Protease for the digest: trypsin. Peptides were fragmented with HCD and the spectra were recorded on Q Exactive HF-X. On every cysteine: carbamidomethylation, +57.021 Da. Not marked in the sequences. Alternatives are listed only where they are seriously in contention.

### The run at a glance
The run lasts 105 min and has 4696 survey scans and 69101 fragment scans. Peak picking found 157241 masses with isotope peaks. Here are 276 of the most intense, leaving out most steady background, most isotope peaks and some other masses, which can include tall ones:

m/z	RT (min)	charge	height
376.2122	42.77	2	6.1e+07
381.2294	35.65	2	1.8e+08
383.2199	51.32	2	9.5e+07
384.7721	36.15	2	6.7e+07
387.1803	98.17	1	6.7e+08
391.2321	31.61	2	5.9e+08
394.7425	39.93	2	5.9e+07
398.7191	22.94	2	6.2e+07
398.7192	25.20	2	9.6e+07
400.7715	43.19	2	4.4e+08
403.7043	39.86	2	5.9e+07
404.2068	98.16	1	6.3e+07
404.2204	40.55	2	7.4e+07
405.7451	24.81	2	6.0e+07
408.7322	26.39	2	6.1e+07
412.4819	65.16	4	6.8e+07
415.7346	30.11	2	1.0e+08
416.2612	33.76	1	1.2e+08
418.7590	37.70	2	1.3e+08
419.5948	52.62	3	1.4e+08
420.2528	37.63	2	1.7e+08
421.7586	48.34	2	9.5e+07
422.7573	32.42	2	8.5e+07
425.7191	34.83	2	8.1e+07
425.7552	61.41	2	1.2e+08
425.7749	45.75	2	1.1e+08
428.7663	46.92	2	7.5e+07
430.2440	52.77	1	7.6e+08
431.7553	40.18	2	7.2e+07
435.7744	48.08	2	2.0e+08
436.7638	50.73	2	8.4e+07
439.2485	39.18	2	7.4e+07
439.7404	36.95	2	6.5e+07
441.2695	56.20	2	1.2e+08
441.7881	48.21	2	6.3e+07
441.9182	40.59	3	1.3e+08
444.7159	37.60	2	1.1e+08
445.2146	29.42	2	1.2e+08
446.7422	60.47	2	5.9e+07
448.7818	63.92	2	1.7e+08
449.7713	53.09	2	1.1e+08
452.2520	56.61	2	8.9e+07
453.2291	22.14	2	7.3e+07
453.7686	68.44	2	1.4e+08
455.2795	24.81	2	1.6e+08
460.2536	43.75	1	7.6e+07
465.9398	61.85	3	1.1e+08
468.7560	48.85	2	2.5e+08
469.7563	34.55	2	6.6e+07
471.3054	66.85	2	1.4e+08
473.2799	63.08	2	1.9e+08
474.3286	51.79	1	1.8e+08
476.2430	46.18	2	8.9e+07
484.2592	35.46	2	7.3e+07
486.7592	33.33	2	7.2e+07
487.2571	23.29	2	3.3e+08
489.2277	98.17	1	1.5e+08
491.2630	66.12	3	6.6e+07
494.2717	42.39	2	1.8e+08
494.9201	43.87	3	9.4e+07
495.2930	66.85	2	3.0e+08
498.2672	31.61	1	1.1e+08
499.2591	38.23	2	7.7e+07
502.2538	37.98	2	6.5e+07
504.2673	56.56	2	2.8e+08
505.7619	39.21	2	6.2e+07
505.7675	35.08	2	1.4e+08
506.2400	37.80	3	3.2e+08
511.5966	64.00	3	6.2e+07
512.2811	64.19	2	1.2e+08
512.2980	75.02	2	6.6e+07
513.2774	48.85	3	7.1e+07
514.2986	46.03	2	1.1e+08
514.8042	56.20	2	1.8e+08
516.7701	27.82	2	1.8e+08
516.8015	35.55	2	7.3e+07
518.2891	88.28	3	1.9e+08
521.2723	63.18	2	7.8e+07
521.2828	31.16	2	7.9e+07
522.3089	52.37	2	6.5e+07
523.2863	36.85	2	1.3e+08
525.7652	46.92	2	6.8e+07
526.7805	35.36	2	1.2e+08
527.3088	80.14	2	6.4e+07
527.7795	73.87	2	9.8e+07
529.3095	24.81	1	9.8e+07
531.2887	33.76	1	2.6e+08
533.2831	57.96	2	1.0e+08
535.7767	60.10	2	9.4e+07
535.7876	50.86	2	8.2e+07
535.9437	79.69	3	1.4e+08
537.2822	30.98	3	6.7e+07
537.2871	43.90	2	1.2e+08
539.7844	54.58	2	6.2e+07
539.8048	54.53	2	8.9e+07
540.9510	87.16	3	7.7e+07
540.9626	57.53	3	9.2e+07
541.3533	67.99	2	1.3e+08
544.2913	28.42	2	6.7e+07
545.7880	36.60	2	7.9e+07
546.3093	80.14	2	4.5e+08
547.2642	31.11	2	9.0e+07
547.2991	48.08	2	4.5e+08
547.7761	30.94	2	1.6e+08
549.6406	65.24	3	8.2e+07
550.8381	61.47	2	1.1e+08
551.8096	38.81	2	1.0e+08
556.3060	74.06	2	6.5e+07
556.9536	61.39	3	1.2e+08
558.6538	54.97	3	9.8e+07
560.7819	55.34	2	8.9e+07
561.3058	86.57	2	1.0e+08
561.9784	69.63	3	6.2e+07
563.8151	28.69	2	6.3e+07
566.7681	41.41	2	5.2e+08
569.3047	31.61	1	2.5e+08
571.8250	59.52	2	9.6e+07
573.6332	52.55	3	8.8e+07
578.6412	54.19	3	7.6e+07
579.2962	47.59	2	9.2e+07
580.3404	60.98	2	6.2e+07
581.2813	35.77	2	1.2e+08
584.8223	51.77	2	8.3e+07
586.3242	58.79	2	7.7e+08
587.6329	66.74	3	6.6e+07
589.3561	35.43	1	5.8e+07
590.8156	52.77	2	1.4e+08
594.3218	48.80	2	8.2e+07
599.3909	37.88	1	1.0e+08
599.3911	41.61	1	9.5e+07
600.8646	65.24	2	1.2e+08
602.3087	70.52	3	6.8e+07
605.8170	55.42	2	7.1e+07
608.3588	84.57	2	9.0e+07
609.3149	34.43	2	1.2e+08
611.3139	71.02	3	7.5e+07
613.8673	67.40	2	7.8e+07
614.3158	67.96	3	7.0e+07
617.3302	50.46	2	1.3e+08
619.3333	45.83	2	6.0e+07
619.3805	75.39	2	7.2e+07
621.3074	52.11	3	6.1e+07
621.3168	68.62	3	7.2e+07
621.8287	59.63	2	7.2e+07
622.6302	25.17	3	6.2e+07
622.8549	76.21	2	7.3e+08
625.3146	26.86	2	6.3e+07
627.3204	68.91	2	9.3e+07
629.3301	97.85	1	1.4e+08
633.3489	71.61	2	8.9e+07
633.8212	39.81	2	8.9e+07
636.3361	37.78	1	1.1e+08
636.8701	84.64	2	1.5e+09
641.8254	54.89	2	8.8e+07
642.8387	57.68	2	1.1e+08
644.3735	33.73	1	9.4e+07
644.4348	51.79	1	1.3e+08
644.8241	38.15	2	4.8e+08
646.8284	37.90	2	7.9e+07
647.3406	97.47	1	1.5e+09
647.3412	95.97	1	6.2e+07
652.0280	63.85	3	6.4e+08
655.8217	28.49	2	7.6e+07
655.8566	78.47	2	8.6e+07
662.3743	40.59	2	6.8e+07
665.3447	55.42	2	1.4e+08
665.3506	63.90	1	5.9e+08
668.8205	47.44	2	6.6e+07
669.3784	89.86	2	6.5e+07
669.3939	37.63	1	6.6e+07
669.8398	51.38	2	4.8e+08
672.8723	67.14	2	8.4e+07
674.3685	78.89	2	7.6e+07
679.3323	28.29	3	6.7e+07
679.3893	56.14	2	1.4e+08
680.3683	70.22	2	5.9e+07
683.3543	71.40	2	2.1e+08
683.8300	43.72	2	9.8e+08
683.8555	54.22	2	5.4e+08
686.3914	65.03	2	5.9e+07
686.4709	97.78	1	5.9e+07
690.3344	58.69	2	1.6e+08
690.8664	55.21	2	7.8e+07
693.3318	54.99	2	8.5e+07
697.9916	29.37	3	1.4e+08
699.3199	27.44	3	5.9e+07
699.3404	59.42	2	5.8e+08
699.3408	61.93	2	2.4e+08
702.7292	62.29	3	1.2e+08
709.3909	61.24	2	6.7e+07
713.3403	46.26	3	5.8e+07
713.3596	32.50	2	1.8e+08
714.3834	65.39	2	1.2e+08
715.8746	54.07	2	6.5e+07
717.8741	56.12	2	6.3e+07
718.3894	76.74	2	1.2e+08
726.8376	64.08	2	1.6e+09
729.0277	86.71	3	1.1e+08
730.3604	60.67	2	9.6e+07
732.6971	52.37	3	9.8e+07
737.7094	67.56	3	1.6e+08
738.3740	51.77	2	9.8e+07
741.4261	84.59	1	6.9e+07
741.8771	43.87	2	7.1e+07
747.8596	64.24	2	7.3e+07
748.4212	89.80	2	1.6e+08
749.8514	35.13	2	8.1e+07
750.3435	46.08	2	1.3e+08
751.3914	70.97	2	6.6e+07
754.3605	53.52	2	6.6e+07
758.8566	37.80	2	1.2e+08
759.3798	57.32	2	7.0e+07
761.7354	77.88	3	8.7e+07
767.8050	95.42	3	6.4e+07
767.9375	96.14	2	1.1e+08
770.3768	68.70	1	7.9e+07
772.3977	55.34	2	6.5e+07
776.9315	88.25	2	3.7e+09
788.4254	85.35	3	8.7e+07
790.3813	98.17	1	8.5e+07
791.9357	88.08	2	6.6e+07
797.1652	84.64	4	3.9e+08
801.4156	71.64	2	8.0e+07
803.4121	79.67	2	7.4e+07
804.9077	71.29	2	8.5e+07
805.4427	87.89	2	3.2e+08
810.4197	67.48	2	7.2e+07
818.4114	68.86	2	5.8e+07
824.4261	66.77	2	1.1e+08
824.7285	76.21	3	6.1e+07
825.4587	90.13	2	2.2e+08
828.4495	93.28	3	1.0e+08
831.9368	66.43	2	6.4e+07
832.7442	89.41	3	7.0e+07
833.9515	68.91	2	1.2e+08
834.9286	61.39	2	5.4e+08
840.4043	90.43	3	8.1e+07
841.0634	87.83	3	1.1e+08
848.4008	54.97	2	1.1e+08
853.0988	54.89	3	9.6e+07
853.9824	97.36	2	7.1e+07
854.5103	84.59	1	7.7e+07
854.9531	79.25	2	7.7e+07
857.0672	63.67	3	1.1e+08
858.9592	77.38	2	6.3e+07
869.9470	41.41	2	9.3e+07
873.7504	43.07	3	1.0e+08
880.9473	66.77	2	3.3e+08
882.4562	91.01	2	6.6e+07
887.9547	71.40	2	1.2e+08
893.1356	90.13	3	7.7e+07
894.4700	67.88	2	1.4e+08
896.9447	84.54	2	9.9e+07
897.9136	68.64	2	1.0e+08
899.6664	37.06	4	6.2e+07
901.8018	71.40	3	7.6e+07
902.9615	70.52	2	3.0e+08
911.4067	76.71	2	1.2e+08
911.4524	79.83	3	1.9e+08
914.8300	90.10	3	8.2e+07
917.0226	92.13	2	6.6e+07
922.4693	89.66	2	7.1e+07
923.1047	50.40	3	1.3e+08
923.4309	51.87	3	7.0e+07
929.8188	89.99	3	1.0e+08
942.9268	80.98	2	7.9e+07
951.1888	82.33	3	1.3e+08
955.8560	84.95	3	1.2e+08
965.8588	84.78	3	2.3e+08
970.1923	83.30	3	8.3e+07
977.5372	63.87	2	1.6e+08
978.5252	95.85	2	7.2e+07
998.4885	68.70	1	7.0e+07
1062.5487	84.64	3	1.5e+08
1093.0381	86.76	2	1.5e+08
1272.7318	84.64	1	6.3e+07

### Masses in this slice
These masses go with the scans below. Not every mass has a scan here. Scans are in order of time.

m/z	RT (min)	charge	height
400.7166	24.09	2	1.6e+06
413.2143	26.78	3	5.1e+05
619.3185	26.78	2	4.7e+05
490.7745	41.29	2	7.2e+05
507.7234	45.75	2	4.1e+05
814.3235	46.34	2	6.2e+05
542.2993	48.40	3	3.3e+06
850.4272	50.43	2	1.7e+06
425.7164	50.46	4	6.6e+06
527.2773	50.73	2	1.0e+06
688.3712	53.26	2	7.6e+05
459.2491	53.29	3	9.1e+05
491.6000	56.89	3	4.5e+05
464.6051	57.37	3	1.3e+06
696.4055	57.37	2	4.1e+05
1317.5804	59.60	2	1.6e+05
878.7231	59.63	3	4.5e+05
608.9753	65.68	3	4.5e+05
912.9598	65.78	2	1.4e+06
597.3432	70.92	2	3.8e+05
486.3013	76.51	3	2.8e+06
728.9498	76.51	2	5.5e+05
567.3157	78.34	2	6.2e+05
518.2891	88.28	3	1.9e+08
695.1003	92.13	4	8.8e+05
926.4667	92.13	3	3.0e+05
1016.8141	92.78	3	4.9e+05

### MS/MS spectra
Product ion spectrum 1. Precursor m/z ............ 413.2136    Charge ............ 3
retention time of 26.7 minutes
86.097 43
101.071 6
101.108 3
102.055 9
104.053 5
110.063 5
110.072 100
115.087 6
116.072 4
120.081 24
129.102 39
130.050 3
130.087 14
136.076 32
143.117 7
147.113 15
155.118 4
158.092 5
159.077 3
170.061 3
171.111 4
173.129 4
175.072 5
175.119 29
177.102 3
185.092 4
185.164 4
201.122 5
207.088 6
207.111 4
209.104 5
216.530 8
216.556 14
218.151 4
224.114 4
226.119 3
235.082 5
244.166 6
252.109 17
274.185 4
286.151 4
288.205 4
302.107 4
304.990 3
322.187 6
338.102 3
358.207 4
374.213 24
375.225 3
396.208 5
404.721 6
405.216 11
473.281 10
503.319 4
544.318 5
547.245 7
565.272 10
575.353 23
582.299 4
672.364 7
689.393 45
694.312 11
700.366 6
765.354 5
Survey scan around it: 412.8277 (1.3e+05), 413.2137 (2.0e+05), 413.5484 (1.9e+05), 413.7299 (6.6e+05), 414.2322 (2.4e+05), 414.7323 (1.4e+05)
Call: KKESAWEMTK
Reliability: 0.90
Other possibilities: nothing close
Peak assignments: 147.113 y1; 694.312 y5; 765.354 y6; 129.102 b2^2+; 473.281 b4; 544.318 b5; 130.087 y1-NH3; 116.072 y2-NH3^2+; 101.108 a1; 102.055 E immonium; 104.053 M immonium

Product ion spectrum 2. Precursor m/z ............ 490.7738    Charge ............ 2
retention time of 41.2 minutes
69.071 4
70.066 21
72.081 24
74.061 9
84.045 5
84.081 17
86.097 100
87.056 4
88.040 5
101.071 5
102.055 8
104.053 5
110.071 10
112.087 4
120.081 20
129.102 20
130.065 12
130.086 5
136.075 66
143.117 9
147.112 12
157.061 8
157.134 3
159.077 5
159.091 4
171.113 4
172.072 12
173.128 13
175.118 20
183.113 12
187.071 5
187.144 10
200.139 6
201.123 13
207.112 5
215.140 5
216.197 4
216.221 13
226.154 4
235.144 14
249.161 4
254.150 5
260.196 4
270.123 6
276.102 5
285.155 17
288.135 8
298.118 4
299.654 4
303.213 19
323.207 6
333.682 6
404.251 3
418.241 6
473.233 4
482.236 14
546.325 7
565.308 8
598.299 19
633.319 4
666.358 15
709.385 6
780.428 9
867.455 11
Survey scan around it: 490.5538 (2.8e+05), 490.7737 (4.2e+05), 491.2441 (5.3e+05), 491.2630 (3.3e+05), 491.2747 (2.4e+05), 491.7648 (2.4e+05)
Call: ISAYAASGLK
Reliability: 0.99
Other possibilities: nothing close
Peak assignments: 147.112 y1; 260.196 y2; 404.251 y4; 546.325 y6; 709.385 y7; 780.428 y8; 867.455 y9; 201.123 b2; 129.102 y1-H2O; 130.086 y1-NH3; 183.113 b2-H2O; 254.150 b3-H2O; 173.128 a2; 84.081 K-NH3 immonium; 86.097 L/I immonium; 136.075 Y immonium

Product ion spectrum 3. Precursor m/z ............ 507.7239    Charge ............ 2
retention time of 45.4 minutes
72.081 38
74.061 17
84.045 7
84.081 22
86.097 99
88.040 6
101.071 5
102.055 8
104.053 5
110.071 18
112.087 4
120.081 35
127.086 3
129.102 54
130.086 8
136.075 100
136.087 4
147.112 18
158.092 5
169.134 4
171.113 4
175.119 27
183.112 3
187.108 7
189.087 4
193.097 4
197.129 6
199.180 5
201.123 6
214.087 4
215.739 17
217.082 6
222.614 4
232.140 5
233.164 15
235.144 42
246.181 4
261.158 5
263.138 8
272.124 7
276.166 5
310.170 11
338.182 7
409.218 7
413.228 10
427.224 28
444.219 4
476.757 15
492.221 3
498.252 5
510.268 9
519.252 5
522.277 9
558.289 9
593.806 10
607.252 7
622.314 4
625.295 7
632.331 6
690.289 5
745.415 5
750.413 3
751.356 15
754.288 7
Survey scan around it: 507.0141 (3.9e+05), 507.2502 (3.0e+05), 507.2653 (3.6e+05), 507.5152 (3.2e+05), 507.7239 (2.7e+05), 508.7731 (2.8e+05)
Call: LFM(ox)DMADR
Reliability: 0.95
Other possibilities: nothing close
Peak assignments: 175.119 y1; 492.221 y4; 607.252 y5; 754.288 y6; 261.158 b2; 158.092 y1-NH3; 690.289 y6-CH4SO; 233.164 a2; 86.097 L/I immonium; 88.040 D immonium; 104.053 M immonium; 112.087 R-NH3 immonium; 120.081 F immonium
Probable second peptide in the scan: RHEVPPHVYAITDTAYR/4 at m/z 507.01, with 338.182 y2; 409.218 y3; 510.268 y4; 522.277 b4; 625.295 y5

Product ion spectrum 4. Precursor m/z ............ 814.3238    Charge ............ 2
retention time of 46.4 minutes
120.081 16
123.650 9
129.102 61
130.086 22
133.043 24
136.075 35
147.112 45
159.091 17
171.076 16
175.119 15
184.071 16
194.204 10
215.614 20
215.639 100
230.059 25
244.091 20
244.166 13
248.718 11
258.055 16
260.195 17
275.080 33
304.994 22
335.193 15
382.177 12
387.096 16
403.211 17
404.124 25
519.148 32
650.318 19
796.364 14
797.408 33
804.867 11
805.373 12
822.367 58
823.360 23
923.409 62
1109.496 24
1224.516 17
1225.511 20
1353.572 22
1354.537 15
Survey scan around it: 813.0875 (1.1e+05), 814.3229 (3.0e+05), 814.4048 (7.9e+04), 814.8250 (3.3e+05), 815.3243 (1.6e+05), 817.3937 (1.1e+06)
Call: CNEDWTGDTCEIK
Reliability: 0.99
Other possibilities: nothing close
Peak assignments: 147.112 y1; 260.195 y2; 650.318 y5; 822.367 y7; 923.409 y8; 1109.496 y9; 1224.516 y10; 1353.572 y11; 275.080 b2; 404.124 b3; 519.148 b4; 129.102 y1-H2O; 130.086 y1-NH3; 258.055 b2-NH3; 387.096 b3-NH3; 133.043 a1; 244.091 int. NE; 159.091 W immonium; 1225.511 y10 13C

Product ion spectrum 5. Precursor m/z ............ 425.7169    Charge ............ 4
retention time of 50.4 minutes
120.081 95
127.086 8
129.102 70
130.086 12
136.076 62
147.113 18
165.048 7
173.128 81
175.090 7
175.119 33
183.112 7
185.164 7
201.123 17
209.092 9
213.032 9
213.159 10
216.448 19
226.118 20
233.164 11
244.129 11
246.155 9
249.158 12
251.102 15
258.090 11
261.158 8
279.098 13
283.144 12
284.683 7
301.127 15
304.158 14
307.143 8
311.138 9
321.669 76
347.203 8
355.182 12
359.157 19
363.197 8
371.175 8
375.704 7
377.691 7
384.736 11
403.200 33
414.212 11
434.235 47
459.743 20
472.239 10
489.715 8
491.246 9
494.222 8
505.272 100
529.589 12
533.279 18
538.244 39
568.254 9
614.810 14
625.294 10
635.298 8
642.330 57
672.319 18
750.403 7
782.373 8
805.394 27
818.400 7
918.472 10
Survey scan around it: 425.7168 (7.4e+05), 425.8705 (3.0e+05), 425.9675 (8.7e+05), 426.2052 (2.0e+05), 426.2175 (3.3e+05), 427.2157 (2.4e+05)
Call: unknown

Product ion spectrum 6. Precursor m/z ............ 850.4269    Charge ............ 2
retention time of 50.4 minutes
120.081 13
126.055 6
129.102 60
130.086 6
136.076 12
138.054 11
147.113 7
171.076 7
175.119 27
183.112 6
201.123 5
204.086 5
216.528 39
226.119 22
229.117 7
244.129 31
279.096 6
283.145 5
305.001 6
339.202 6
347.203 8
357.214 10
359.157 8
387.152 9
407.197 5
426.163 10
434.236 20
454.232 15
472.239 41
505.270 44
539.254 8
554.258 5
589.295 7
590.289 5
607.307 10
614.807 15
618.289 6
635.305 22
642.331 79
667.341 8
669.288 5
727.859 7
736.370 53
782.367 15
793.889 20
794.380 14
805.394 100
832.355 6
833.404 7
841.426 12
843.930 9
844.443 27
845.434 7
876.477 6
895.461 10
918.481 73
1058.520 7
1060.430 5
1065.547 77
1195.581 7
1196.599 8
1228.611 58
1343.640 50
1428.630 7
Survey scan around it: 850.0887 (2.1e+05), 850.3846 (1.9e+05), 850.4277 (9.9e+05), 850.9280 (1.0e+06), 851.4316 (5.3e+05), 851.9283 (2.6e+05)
Call: no reliable match

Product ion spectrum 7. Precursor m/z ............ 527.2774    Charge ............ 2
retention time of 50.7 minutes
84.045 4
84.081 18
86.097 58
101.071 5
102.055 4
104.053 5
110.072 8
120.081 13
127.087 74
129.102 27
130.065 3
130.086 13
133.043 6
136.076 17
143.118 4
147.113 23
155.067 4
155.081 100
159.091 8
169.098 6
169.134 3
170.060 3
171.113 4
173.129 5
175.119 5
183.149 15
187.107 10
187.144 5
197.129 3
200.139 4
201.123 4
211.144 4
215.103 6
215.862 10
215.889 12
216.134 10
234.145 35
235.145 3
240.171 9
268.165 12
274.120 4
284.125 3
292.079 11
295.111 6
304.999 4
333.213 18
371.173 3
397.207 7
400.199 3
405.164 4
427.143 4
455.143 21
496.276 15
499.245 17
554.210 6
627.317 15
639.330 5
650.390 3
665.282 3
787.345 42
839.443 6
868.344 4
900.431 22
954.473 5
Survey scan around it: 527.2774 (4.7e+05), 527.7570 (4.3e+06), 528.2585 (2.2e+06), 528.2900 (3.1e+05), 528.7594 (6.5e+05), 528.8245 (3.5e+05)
Call: VDSILEYSK
Reliability: 0.85
Other possibilities: nothing close
Peak assignments: 147.113 y1; 234.145 y2; 397.207 y3; 639.330 y5; 839.443 y7; 954.473 y8; 215.103 b2; 129.102 y1-H2O; 130.086 y1-NH3; 216.134 y2-H2O; 284.125 b3-H2O; 187.107 a2; 84.045 E-H2O immonium; 84.081 K-NH3 immonium; 86.097 L/I immonium; 102.055 E immonium; 136.076 Y immonium
Probable second peptide in the scan: GPLCMYVSK/2 at m/z 527.76, with 155.081 b2; 268.165 b3; 333.213 y3; 496.276 y4; 627.317 y5; 787.345 y6; 900.431 y7

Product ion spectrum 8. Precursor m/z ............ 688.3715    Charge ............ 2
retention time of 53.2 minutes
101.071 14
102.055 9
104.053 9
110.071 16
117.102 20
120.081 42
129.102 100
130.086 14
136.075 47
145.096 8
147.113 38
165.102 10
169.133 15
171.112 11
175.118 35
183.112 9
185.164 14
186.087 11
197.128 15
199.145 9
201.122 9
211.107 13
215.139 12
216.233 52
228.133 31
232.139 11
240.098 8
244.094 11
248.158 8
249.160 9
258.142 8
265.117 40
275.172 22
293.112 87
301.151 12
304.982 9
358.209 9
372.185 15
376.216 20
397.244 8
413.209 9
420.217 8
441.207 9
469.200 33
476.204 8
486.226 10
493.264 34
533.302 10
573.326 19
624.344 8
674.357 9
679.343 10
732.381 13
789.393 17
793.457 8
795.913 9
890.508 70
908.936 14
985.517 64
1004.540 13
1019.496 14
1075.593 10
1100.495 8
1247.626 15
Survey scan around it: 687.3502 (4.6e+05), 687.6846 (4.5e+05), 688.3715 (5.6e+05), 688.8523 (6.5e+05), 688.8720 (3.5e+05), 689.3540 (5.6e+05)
Call: KGDANPFILSGTR
Reliability: 0.99
Other possibilities: nothing close
Peak assignments: 175.118 y1; 420.217 y4; 533.302 y5; 793.457 y7; 890.508 y8; 1004.540 y9; 1075.593 y10; 1247.626 y12; 301.151 b3; 372.185 b4; 486.226 b5; 469.200 b5-NH3; 413.209 b8-H2O^2+; 244.094 int. GDA; 258.142 int. LSG; 358.209 int. PFI; 120.081 F immonium

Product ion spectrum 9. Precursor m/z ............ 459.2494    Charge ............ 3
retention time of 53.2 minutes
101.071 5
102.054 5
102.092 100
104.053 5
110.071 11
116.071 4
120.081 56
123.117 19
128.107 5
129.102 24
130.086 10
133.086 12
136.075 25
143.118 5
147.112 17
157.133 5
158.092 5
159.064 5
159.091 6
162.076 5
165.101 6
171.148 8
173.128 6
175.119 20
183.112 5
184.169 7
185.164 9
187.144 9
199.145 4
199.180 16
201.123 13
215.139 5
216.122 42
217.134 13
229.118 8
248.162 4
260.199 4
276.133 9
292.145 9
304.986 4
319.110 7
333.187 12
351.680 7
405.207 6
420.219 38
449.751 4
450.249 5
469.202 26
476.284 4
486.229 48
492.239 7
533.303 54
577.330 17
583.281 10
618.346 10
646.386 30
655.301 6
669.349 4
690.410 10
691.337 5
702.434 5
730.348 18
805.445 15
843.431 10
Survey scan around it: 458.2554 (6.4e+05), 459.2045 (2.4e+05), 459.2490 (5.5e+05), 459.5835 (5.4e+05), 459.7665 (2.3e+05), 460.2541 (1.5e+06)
The same neutral mass as scan 8, at another charge and at about the same time. Recurring here: scan 8's b5, y1, y4 and y5.
Call: KGDANPFILSGTR
Reliability: 0.99
Other possibilities: nothing close
Peak assignments: 175.119 y1; 333.187 y3; 420.219 y4; 533.303 y5; 646.386 y6; 486.229 b5; 583.281 b6; 292.145 b6^2+; 730.348 b7; 843.431 b8; 158.092 y1-NH3; 469.202 b5-NH3; 120.081 F immonium

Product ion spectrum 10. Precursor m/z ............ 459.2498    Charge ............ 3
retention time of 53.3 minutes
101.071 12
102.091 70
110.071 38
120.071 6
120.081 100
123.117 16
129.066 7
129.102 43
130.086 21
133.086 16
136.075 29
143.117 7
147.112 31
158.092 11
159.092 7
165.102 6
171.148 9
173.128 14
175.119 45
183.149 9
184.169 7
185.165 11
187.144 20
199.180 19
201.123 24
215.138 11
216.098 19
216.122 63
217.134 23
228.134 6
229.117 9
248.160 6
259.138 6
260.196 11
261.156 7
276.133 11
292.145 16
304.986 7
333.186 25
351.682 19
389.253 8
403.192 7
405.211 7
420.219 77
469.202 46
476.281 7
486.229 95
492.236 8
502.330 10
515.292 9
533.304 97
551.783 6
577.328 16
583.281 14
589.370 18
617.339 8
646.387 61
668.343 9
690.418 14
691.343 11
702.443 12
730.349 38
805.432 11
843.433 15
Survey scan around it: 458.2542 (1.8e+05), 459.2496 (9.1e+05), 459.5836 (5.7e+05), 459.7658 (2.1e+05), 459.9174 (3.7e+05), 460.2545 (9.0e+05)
The same neutral mass as scan 8, in a different charge state and at about the same time. The peaks in common include that scan's b5, y1, y4 and y5.
Call: KGDANPFILSGTR
Reliability: 0.99
Other possibilities: nothing close
Peak assignments: 175.119 y1; 333.186 y3; 420.219 y4; 533.304 y5; 646.387 y6; 486.229 b5; 583.281 b6; 292.145 b6^2+; 730.349 b7; 843.433 b8; 158.092 y1-NH3; 259.138 y2-NH3; 403.192 y4-NH3; 515.292 y5-H2O; 469.202 b5-NH3; 173.128 int. LS-CO; 201.123 int. LS; 120.081 F immonium

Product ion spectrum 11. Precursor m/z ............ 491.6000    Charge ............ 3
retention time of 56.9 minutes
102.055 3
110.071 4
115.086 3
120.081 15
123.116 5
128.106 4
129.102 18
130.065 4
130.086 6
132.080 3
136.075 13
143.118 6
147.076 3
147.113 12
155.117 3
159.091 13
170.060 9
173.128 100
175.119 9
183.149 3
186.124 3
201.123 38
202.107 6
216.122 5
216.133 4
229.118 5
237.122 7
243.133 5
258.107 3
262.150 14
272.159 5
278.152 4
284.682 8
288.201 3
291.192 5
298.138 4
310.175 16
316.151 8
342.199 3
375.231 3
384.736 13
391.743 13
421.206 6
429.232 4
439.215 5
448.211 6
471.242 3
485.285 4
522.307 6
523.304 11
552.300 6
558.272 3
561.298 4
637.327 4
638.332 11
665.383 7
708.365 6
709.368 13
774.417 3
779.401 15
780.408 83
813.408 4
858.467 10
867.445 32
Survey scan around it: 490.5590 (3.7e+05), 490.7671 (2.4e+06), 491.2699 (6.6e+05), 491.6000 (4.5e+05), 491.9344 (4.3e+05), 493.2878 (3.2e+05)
Call: WNVSKPSLLADSR
Reliability: 0.90
Other possibilities: nothing close
Peak assignments: 175.119 y1; 262.150 y2; 448.211 y4; 561.298 y5; 858.467 y8; 159.091 W immonium

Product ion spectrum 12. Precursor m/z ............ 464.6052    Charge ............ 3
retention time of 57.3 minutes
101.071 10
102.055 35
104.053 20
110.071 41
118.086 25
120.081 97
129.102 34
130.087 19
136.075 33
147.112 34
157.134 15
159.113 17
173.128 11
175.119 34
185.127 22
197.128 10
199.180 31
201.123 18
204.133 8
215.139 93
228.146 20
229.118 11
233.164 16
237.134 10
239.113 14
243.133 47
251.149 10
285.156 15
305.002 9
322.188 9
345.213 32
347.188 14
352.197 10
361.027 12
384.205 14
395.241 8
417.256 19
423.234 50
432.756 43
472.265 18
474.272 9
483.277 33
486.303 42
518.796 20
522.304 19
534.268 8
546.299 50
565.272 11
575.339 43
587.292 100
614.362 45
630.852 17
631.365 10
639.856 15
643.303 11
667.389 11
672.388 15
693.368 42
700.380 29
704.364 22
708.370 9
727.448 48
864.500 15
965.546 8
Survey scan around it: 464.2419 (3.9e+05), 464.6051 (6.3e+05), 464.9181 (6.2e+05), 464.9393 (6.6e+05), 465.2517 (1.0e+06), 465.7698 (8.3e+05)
Call: LELATHIQPITR
Reliability: 0.99
Other possibilities: nothing close
Peak assignments: 175.119 y1; 486.303 y4; 614.362 y5; 727.448 y6; 864.500 y7; 432.756 y7^2+; 965.546 y8; 483.277 y8^2+; 518.796 y9^2+; 575.339 y10^2+; 639.856 y11^2+; 243.133 b2; 474.272 y8-H2O^2+; 630.852 y11-H2O^2+; 215.139 a2; 352.197 int. THI; 423.234 int. LATH; 101.071 Q immonium; 102.055 E immonium; 110.071 H immonium
Probable second peptide in the scan: RAPFDLFENRK/3 at m/z 464.92, with 147.112 y1; 228.146 b2; 417.256 y3; 472.265 b4; 546.299 y4; 587.292 b5; 693.368 y5; 700.380 b6

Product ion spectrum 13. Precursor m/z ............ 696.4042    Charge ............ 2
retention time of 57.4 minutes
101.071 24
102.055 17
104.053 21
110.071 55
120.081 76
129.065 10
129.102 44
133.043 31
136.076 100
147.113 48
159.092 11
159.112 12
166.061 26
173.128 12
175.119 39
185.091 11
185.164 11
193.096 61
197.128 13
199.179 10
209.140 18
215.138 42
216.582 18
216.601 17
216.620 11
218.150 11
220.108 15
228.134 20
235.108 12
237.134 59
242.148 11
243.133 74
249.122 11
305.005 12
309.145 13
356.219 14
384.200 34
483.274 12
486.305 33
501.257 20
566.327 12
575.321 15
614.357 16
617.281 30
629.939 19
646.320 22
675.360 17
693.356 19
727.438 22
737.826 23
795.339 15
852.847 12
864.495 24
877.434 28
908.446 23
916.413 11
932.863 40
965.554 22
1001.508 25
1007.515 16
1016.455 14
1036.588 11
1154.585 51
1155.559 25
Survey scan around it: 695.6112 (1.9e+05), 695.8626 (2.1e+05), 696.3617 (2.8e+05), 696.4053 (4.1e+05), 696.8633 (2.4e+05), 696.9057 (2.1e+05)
Same neutral mass as scan 12, at another charge and at about the same time. Recurring here: scan 12's b2, y1, y4, y5, y6, y7, y8 and y8^2+.
Call: LELATHIQPITR
Reliability: 0.99
Other possibilities: nothing close
Peak assignments: 175.119 y1; 486.305 y4; 614.357 y5; 727.438 y6; 864.495 y7; 965.554 y8; 483.274 y8^2+; 1036.588 y9; 243.133 b2; 356.219 b3; 566.327 y10-H2O^2+; 215.138 a2; 101.071 Q immonium; 102.055 E immonium; 110.071 H immonium

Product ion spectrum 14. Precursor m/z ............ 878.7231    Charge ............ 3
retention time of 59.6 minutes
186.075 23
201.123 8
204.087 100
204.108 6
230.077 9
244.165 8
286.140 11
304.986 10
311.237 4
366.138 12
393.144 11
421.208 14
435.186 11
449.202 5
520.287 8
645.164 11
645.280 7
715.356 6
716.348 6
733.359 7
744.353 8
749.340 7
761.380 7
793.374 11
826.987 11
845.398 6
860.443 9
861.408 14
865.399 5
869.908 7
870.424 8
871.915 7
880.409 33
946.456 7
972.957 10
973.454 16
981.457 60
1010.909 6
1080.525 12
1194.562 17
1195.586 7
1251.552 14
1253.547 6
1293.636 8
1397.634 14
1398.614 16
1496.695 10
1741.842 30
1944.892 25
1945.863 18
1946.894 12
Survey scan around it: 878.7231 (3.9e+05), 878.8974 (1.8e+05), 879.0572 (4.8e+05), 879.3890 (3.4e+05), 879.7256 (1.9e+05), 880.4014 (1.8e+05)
Call: IDGYVN(HexNAc2Hex3)VTSGSEEMLK
Reliability: 0.90
Other possibilities: nothing close
Peak assignments: 520.287 y4; 793.374 y7; 880.409 y8; 981.457 y9; 1080.525 y10; 1194.562 y11; 1293.636 y12; 286.140 b3; 449.202 b4; 761.380 b7; 1496.695 y14-NH3; 645.280 b6-NH3; 744.353 b7-NH3; 845.398 b8-NH3; 201.123 a2; 421.208 a4; 186.075 oxonium HexNAc-H2O; 204.087 oxonium HexNAc; 366.138 oxonium HexHexNAc; 972.957 Y1^2+; 1741.842 Y0; 1944.892 Y1; 435.186 int. DGYV; 973.454 Y1^2+ 13C

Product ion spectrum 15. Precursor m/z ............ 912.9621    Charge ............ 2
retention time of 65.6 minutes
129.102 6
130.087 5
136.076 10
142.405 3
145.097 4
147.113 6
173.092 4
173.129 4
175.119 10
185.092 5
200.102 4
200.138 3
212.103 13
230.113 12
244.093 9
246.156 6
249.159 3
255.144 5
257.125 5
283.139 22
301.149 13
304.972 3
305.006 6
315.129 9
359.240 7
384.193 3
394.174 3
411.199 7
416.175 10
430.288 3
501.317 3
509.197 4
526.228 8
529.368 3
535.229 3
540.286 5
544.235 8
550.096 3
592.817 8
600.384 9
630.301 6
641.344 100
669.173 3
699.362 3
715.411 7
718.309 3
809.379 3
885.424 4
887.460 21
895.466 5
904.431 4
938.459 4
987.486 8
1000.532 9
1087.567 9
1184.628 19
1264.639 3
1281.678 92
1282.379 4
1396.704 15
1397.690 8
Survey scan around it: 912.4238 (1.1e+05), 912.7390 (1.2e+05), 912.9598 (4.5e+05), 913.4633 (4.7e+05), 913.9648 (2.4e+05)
Call: GATPQDPASLGDDVAAIAR
Reliability: 0.80
Other possibilities: GATPQDAPSLGDDVAAIAR, 0.20
The order of two neighbouring residues is in doubt.
Peak assignments for the leading candidate: 175.119 y1; 246.156 y2; 359.240 y3; 501.317 y5; 600.384 y6; 715.411 y7; 887.460 y9; 1087.567 y11; 230.113 b3; 938.459 b10; 212.103 b3-H2O

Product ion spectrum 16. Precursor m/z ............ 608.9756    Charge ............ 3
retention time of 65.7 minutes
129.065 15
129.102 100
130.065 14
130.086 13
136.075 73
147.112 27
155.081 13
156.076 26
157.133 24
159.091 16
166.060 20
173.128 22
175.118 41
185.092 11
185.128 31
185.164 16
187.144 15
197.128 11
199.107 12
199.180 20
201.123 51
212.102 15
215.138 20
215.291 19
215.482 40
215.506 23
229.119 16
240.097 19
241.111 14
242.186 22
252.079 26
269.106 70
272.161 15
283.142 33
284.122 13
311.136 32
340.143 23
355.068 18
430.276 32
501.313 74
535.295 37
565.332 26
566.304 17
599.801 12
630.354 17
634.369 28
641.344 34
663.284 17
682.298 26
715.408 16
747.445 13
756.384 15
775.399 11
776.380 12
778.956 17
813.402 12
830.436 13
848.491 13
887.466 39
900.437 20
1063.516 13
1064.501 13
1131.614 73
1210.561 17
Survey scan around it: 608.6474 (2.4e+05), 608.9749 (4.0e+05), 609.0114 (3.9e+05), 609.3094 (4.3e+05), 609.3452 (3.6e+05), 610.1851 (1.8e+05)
Call: GATPQDPASLGDDVAAIAR
Reliability: 0.90
Other possibilities: nothing close
Peak assignments: 175.118 y1; 430.276 y4; 501.313 y5; 715.408 y7; 830.436 y8; 129.065 b2; 813.402 y8-NH3; 212.102 b3-H2O

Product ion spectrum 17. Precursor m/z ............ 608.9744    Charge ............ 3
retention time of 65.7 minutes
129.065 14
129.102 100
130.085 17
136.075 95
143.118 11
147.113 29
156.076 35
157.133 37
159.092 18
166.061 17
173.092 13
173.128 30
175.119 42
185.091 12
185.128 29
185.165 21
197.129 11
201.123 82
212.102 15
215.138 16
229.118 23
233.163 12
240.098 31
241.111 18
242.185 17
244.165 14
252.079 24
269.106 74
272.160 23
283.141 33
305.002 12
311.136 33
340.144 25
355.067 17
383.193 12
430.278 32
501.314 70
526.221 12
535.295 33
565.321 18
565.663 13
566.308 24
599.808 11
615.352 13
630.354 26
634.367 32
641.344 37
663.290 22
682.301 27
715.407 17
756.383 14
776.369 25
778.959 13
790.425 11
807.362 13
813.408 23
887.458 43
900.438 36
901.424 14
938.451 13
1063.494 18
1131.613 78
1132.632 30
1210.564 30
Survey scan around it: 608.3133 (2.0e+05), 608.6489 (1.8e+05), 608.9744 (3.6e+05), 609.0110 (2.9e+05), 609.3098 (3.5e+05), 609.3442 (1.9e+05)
Same precursor as scan 16 and at about the same time. Recurring here: scan 16's b2, y1, y4, y5 and y7.
Call: GATPQDPASLGDDVAAIAR
Reliability: 0.90
Other possibilities: nothing close
Peak assignments: 175.119 y1; 430.278 y4; 501.314 y5; 715.407 y7; 887.458 y9; 129.065 b2; 938.451 b10; 813.408 y8-NH3; 212.102 b3-H2O; 807.362 b9-H2O

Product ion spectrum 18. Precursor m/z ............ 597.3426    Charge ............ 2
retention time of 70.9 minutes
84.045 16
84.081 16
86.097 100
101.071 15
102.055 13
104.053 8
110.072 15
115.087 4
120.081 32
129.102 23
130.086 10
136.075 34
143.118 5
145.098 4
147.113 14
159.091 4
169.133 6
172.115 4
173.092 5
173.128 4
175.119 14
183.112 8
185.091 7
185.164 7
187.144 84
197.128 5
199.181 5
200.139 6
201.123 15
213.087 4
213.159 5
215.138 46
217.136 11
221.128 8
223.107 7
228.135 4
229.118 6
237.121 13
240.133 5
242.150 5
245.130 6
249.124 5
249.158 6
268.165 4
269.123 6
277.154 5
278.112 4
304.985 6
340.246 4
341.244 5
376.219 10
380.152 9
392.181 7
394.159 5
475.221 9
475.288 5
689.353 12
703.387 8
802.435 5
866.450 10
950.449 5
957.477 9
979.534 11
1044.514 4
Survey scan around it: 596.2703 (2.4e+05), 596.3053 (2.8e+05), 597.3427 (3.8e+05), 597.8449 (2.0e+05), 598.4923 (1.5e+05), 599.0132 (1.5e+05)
Call: TLLYDIVTQK
Reliability: 0.99
Other possibilities: nothing close
Peak assignments: 147.113 y1; 376.219 y3; 475.288 y4; 703.387 y6; 866.450 y7; 979.534 y8; 215.138 b2; 129.102 y1-H2O; 130.086 y1-NH3; 197.128 b2-H2O; 187.144 a2; 173.128 int. VT-CO; 183.112 int. VT-H2O; 185.164 int. IV-CO; 201.123 int. VT; 213.159 int. IV; 229.118 int. DI; 249.158 int. LY-CO; 277.154 int. LY; 392.181 int. LYD; 84.045 Q-NH3 immonium; 84.081 K-NH3 immonium; 86.097 L/I immonium; 101.071 Q immonium; 136.075 Y immonium

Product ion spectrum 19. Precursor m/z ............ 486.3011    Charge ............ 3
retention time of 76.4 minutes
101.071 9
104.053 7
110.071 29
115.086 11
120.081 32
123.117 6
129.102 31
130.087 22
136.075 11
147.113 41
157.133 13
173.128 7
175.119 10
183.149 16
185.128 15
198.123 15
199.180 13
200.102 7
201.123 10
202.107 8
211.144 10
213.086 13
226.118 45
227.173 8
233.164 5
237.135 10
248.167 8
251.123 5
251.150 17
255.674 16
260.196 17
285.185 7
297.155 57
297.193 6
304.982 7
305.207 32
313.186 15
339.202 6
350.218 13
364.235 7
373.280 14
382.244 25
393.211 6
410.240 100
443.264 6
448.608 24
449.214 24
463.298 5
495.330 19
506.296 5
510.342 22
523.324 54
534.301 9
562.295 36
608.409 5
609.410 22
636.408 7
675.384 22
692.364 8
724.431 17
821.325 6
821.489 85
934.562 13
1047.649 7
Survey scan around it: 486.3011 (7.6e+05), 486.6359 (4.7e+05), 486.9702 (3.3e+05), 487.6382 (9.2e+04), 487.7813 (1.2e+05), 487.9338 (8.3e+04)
Call: IPQALIPDVHILK
Reliability: 0.99
Other possibilities: nothing close
Peak assignments: 147.113 y1; 260.196 y2; 373.280 y3; 510.342 y4; 255.674 y4^2+; 609.410 y5; 305.207 y5^2+; 724.431 y6; 821.489 y7; 934.562 y8; 1047.649 y9; 448.608 y12^3+; 211.144 b2; 339.202 b3; 410.240 b4; 523.324 b5; 636.408 b6; 129.102 y1-H2O; 130.087 y1-NH3; 393.211 b4-NH3; 506.296 b5-NH3; 534.301 b10-NH3^2+; 183.149 a2; 382.244 a4; 495.330 a5; 608.409 a6; 157.133 int. AL-CO; 185.128 int. AL; 198.123 int. PQ-CO; 199.180 int. LI-CO; 200.102 int. QA; 213.086 int. PD; 226.118 int. PQ; 227.173 int. LI; 237.135 int. VH; 251.150 int. HI; 297.155 int. PQA; 313.186 int. QAL; 350.218 int. VHI; 364.235 int. HIL; 449.214 int. PDVH; 562.295 int. PDVHI; 675.384 int. PDVHIL; 101.071 Q immonium; 110.071 H immonium

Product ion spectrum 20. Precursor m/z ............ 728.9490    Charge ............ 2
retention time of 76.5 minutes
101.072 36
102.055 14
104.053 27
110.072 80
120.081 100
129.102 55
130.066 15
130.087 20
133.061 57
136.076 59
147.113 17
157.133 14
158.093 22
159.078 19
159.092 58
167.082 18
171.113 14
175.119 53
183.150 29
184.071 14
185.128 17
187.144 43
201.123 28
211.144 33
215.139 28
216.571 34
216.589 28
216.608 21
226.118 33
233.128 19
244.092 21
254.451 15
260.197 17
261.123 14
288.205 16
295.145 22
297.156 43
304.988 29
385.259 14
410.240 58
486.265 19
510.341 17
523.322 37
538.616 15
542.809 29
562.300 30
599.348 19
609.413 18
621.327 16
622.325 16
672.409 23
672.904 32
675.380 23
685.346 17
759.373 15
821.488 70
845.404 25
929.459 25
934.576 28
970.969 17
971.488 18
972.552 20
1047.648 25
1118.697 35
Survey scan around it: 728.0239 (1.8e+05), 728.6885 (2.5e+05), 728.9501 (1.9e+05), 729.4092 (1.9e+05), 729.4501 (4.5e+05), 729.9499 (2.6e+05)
The same neutral mass as scan 19, in a different charge state and at about the same time. The peaks in common include scan 19's b5, y1, y2, y4, y5, y7, y8 and y9.
Call: IPQALIPDVHILK
Reliability: 0.99
Other possibilities: nothing close
Peak assignments: 147.113 y1; 260.197 y2; 510.341 y4; 609.413 y5; 821.488 y7; 934.576 y8; 1047.648 y9; 1118.697 y10; 672.409 y12^2+; 211.144 b2; 410.240 b4; 523.322 b5; 542.809 b10^2+; 599.348 b11^2+; 129.102 y1-H2O; 130.087 y1-NH3; 183.150 a2; 297.156 int. PQA; 562.300 int. PDVHI; 675.380 int. PDVHIL; 101.072 Q immonium; 110.072 H immonium; 672.904 y12^2+ 13C

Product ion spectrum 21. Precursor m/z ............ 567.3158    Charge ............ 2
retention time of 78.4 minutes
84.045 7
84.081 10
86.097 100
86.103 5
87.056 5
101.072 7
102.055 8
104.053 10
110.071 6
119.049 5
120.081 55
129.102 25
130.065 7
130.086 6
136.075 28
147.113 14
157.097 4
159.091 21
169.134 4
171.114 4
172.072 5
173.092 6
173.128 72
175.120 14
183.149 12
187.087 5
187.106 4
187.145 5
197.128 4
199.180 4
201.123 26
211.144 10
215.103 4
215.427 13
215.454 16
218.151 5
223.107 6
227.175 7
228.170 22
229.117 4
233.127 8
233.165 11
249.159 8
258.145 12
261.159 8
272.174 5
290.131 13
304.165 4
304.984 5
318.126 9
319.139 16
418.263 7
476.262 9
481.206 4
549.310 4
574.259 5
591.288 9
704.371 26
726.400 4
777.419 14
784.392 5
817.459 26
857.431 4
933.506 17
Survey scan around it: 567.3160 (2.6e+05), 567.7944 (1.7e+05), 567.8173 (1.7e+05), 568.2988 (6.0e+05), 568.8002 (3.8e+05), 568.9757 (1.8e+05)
Call: SLGVDLMSLAK
Reliability: 0.90
Other possibilities: nothing close
Peak assignments: 147.113 y1; 218.151 y2; 418.263 y4; 549.310 y5; 777.419 y7; 933.506 y9; 201.123 b2; 258.145 b3; 129.102 y1-H2O; 130.086 y1-NH3; 173.128 a2; 84.081 K-NH3 immonium; 86.097 L/I immonium; 104.053 M immonium

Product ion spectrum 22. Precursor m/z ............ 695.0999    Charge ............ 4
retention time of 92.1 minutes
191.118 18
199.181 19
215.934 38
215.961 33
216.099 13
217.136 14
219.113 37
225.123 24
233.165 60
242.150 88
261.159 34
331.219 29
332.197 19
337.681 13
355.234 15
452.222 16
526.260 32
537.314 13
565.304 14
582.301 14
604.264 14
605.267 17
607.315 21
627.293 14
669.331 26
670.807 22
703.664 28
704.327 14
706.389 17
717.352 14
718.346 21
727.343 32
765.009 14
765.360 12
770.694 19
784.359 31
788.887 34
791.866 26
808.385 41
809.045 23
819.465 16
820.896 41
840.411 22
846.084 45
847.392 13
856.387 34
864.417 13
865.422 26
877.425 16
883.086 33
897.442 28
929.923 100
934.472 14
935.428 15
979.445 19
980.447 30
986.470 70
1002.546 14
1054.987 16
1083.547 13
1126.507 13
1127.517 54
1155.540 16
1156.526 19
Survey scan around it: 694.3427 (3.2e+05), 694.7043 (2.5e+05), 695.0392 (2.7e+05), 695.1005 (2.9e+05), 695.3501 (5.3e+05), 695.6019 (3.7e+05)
Call: LQLLSNHLFEELSSDVYDEVDRR
Reliability: 0.99
Other possibilities: nothing close
Peak assignments: 331.219 y2; 337.681 y5^2+; 526.260 y8^2+; 627.293 y10^2+; 670.807 y11^2+; 727.343 y12^2+; 791.866 y13^2+; 856.387 y14^2+; 929.923 y15^2+; 986.470 y16^2+; 1054.987 y17^2+; 703.664 y17^3+; 1155.540 y19^2+; 770.694 y19^3+; 808.385 y20^3+; 846.084 y21^3+; 242.150 b2; 355.234 b3; 935.428 y7-NH3; 718.346 y12-H2O^2+; 847.392 y14-H2O^2+; 225.123 b2-NH3; 233.165 int. LF-CO; 261.159 int. LF; 452.222 int. LSNH

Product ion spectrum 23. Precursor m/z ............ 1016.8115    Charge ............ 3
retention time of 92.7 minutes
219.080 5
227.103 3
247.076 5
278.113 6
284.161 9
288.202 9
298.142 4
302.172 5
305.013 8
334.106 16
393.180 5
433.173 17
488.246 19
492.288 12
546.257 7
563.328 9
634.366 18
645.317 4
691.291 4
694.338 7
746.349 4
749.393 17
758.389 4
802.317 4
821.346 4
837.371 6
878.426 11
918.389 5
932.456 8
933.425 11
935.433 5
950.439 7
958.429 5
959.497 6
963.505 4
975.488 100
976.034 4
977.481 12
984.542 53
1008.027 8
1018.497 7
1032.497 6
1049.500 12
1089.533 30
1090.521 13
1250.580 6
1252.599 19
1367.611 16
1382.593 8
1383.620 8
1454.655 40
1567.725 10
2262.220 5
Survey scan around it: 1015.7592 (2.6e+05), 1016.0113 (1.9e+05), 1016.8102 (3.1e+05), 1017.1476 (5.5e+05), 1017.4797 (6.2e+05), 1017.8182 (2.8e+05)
Call: TSLYNEELVSMDVISDYNPEDAAGFIR
Reliability: 0.99
Other possibilities: nothing close
Peak assignments: 288.202 y2; 492.288 y4; 563.328 y5; 634.366 y6; 749.393 y7; 878.426 y8; 975.488 y9; 488.246 y9^2+; 1089.533 y10; 1252.599 y11; 1367.611 y12; 1454.655 y13; 1567.725 y14; 302.172 b3; 837.371 b7; 950.439 b8; 1049.500 b9; 1382.593 b12; 284.161 b3-H2O; 691.291 b6-NH3; 933.425 b8-NH3; 1032.497 b9-NH3; 1250.580 b11-NH3; 219.080 int. SM; 227.103 int. PE; 247.076 int. MD; 278.113 int. YN; 334.106 int. SMD; 433.173 int. VSMD

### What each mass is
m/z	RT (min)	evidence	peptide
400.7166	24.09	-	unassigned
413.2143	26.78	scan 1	KKESAWEMTK
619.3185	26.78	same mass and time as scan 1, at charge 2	KKESAWEMTK
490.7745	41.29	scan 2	ISAYAASGLK
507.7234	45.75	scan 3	LFM(ox)DMADR
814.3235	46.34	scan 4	CNEDWTGDTCEIK
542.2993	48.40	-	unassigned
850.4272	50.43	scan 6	unassigned
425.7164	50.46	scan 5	unassigned
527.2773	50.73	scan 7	VDSILEYSK
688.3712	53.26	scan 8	KGDANPFILSGTR
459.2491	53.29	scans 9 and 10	KGDANPFILSGTR
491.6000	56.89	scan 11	WNVSKPSLLADSR
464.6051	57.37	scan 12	LELATHIQPITR
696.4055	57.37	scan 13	LELATHIQPITR
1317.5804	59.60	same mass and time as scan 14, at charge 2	IDGYVN(HexNAc2Hex3)VTSGSEEMLK
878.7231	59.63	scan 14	IDGYVN(HexNAc2Hex3)VTSGSEEMLK
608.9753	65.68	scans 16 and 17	GATPQDPASLGDDVAAIAR
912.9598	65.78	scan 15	GATPQDPASLGDDVAAIAR (uncertain)
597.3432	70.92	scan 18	TLLYDIVTQK
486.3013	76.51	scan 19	IPQALIPDVHILK
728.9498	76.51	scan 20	IPQALIPDVHILK
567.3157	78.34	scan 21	SLGVDLMSLAK
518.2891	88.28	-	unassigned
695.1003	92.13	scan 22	LQLLSNHLFEELSSDVYDEVDRR
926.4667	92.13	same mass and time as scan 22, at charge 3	LQLLSNHLFEELSSDVYDEVDRR
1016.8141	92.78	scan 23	TSLYNEELVSMDVISDYNPEDAAGFIR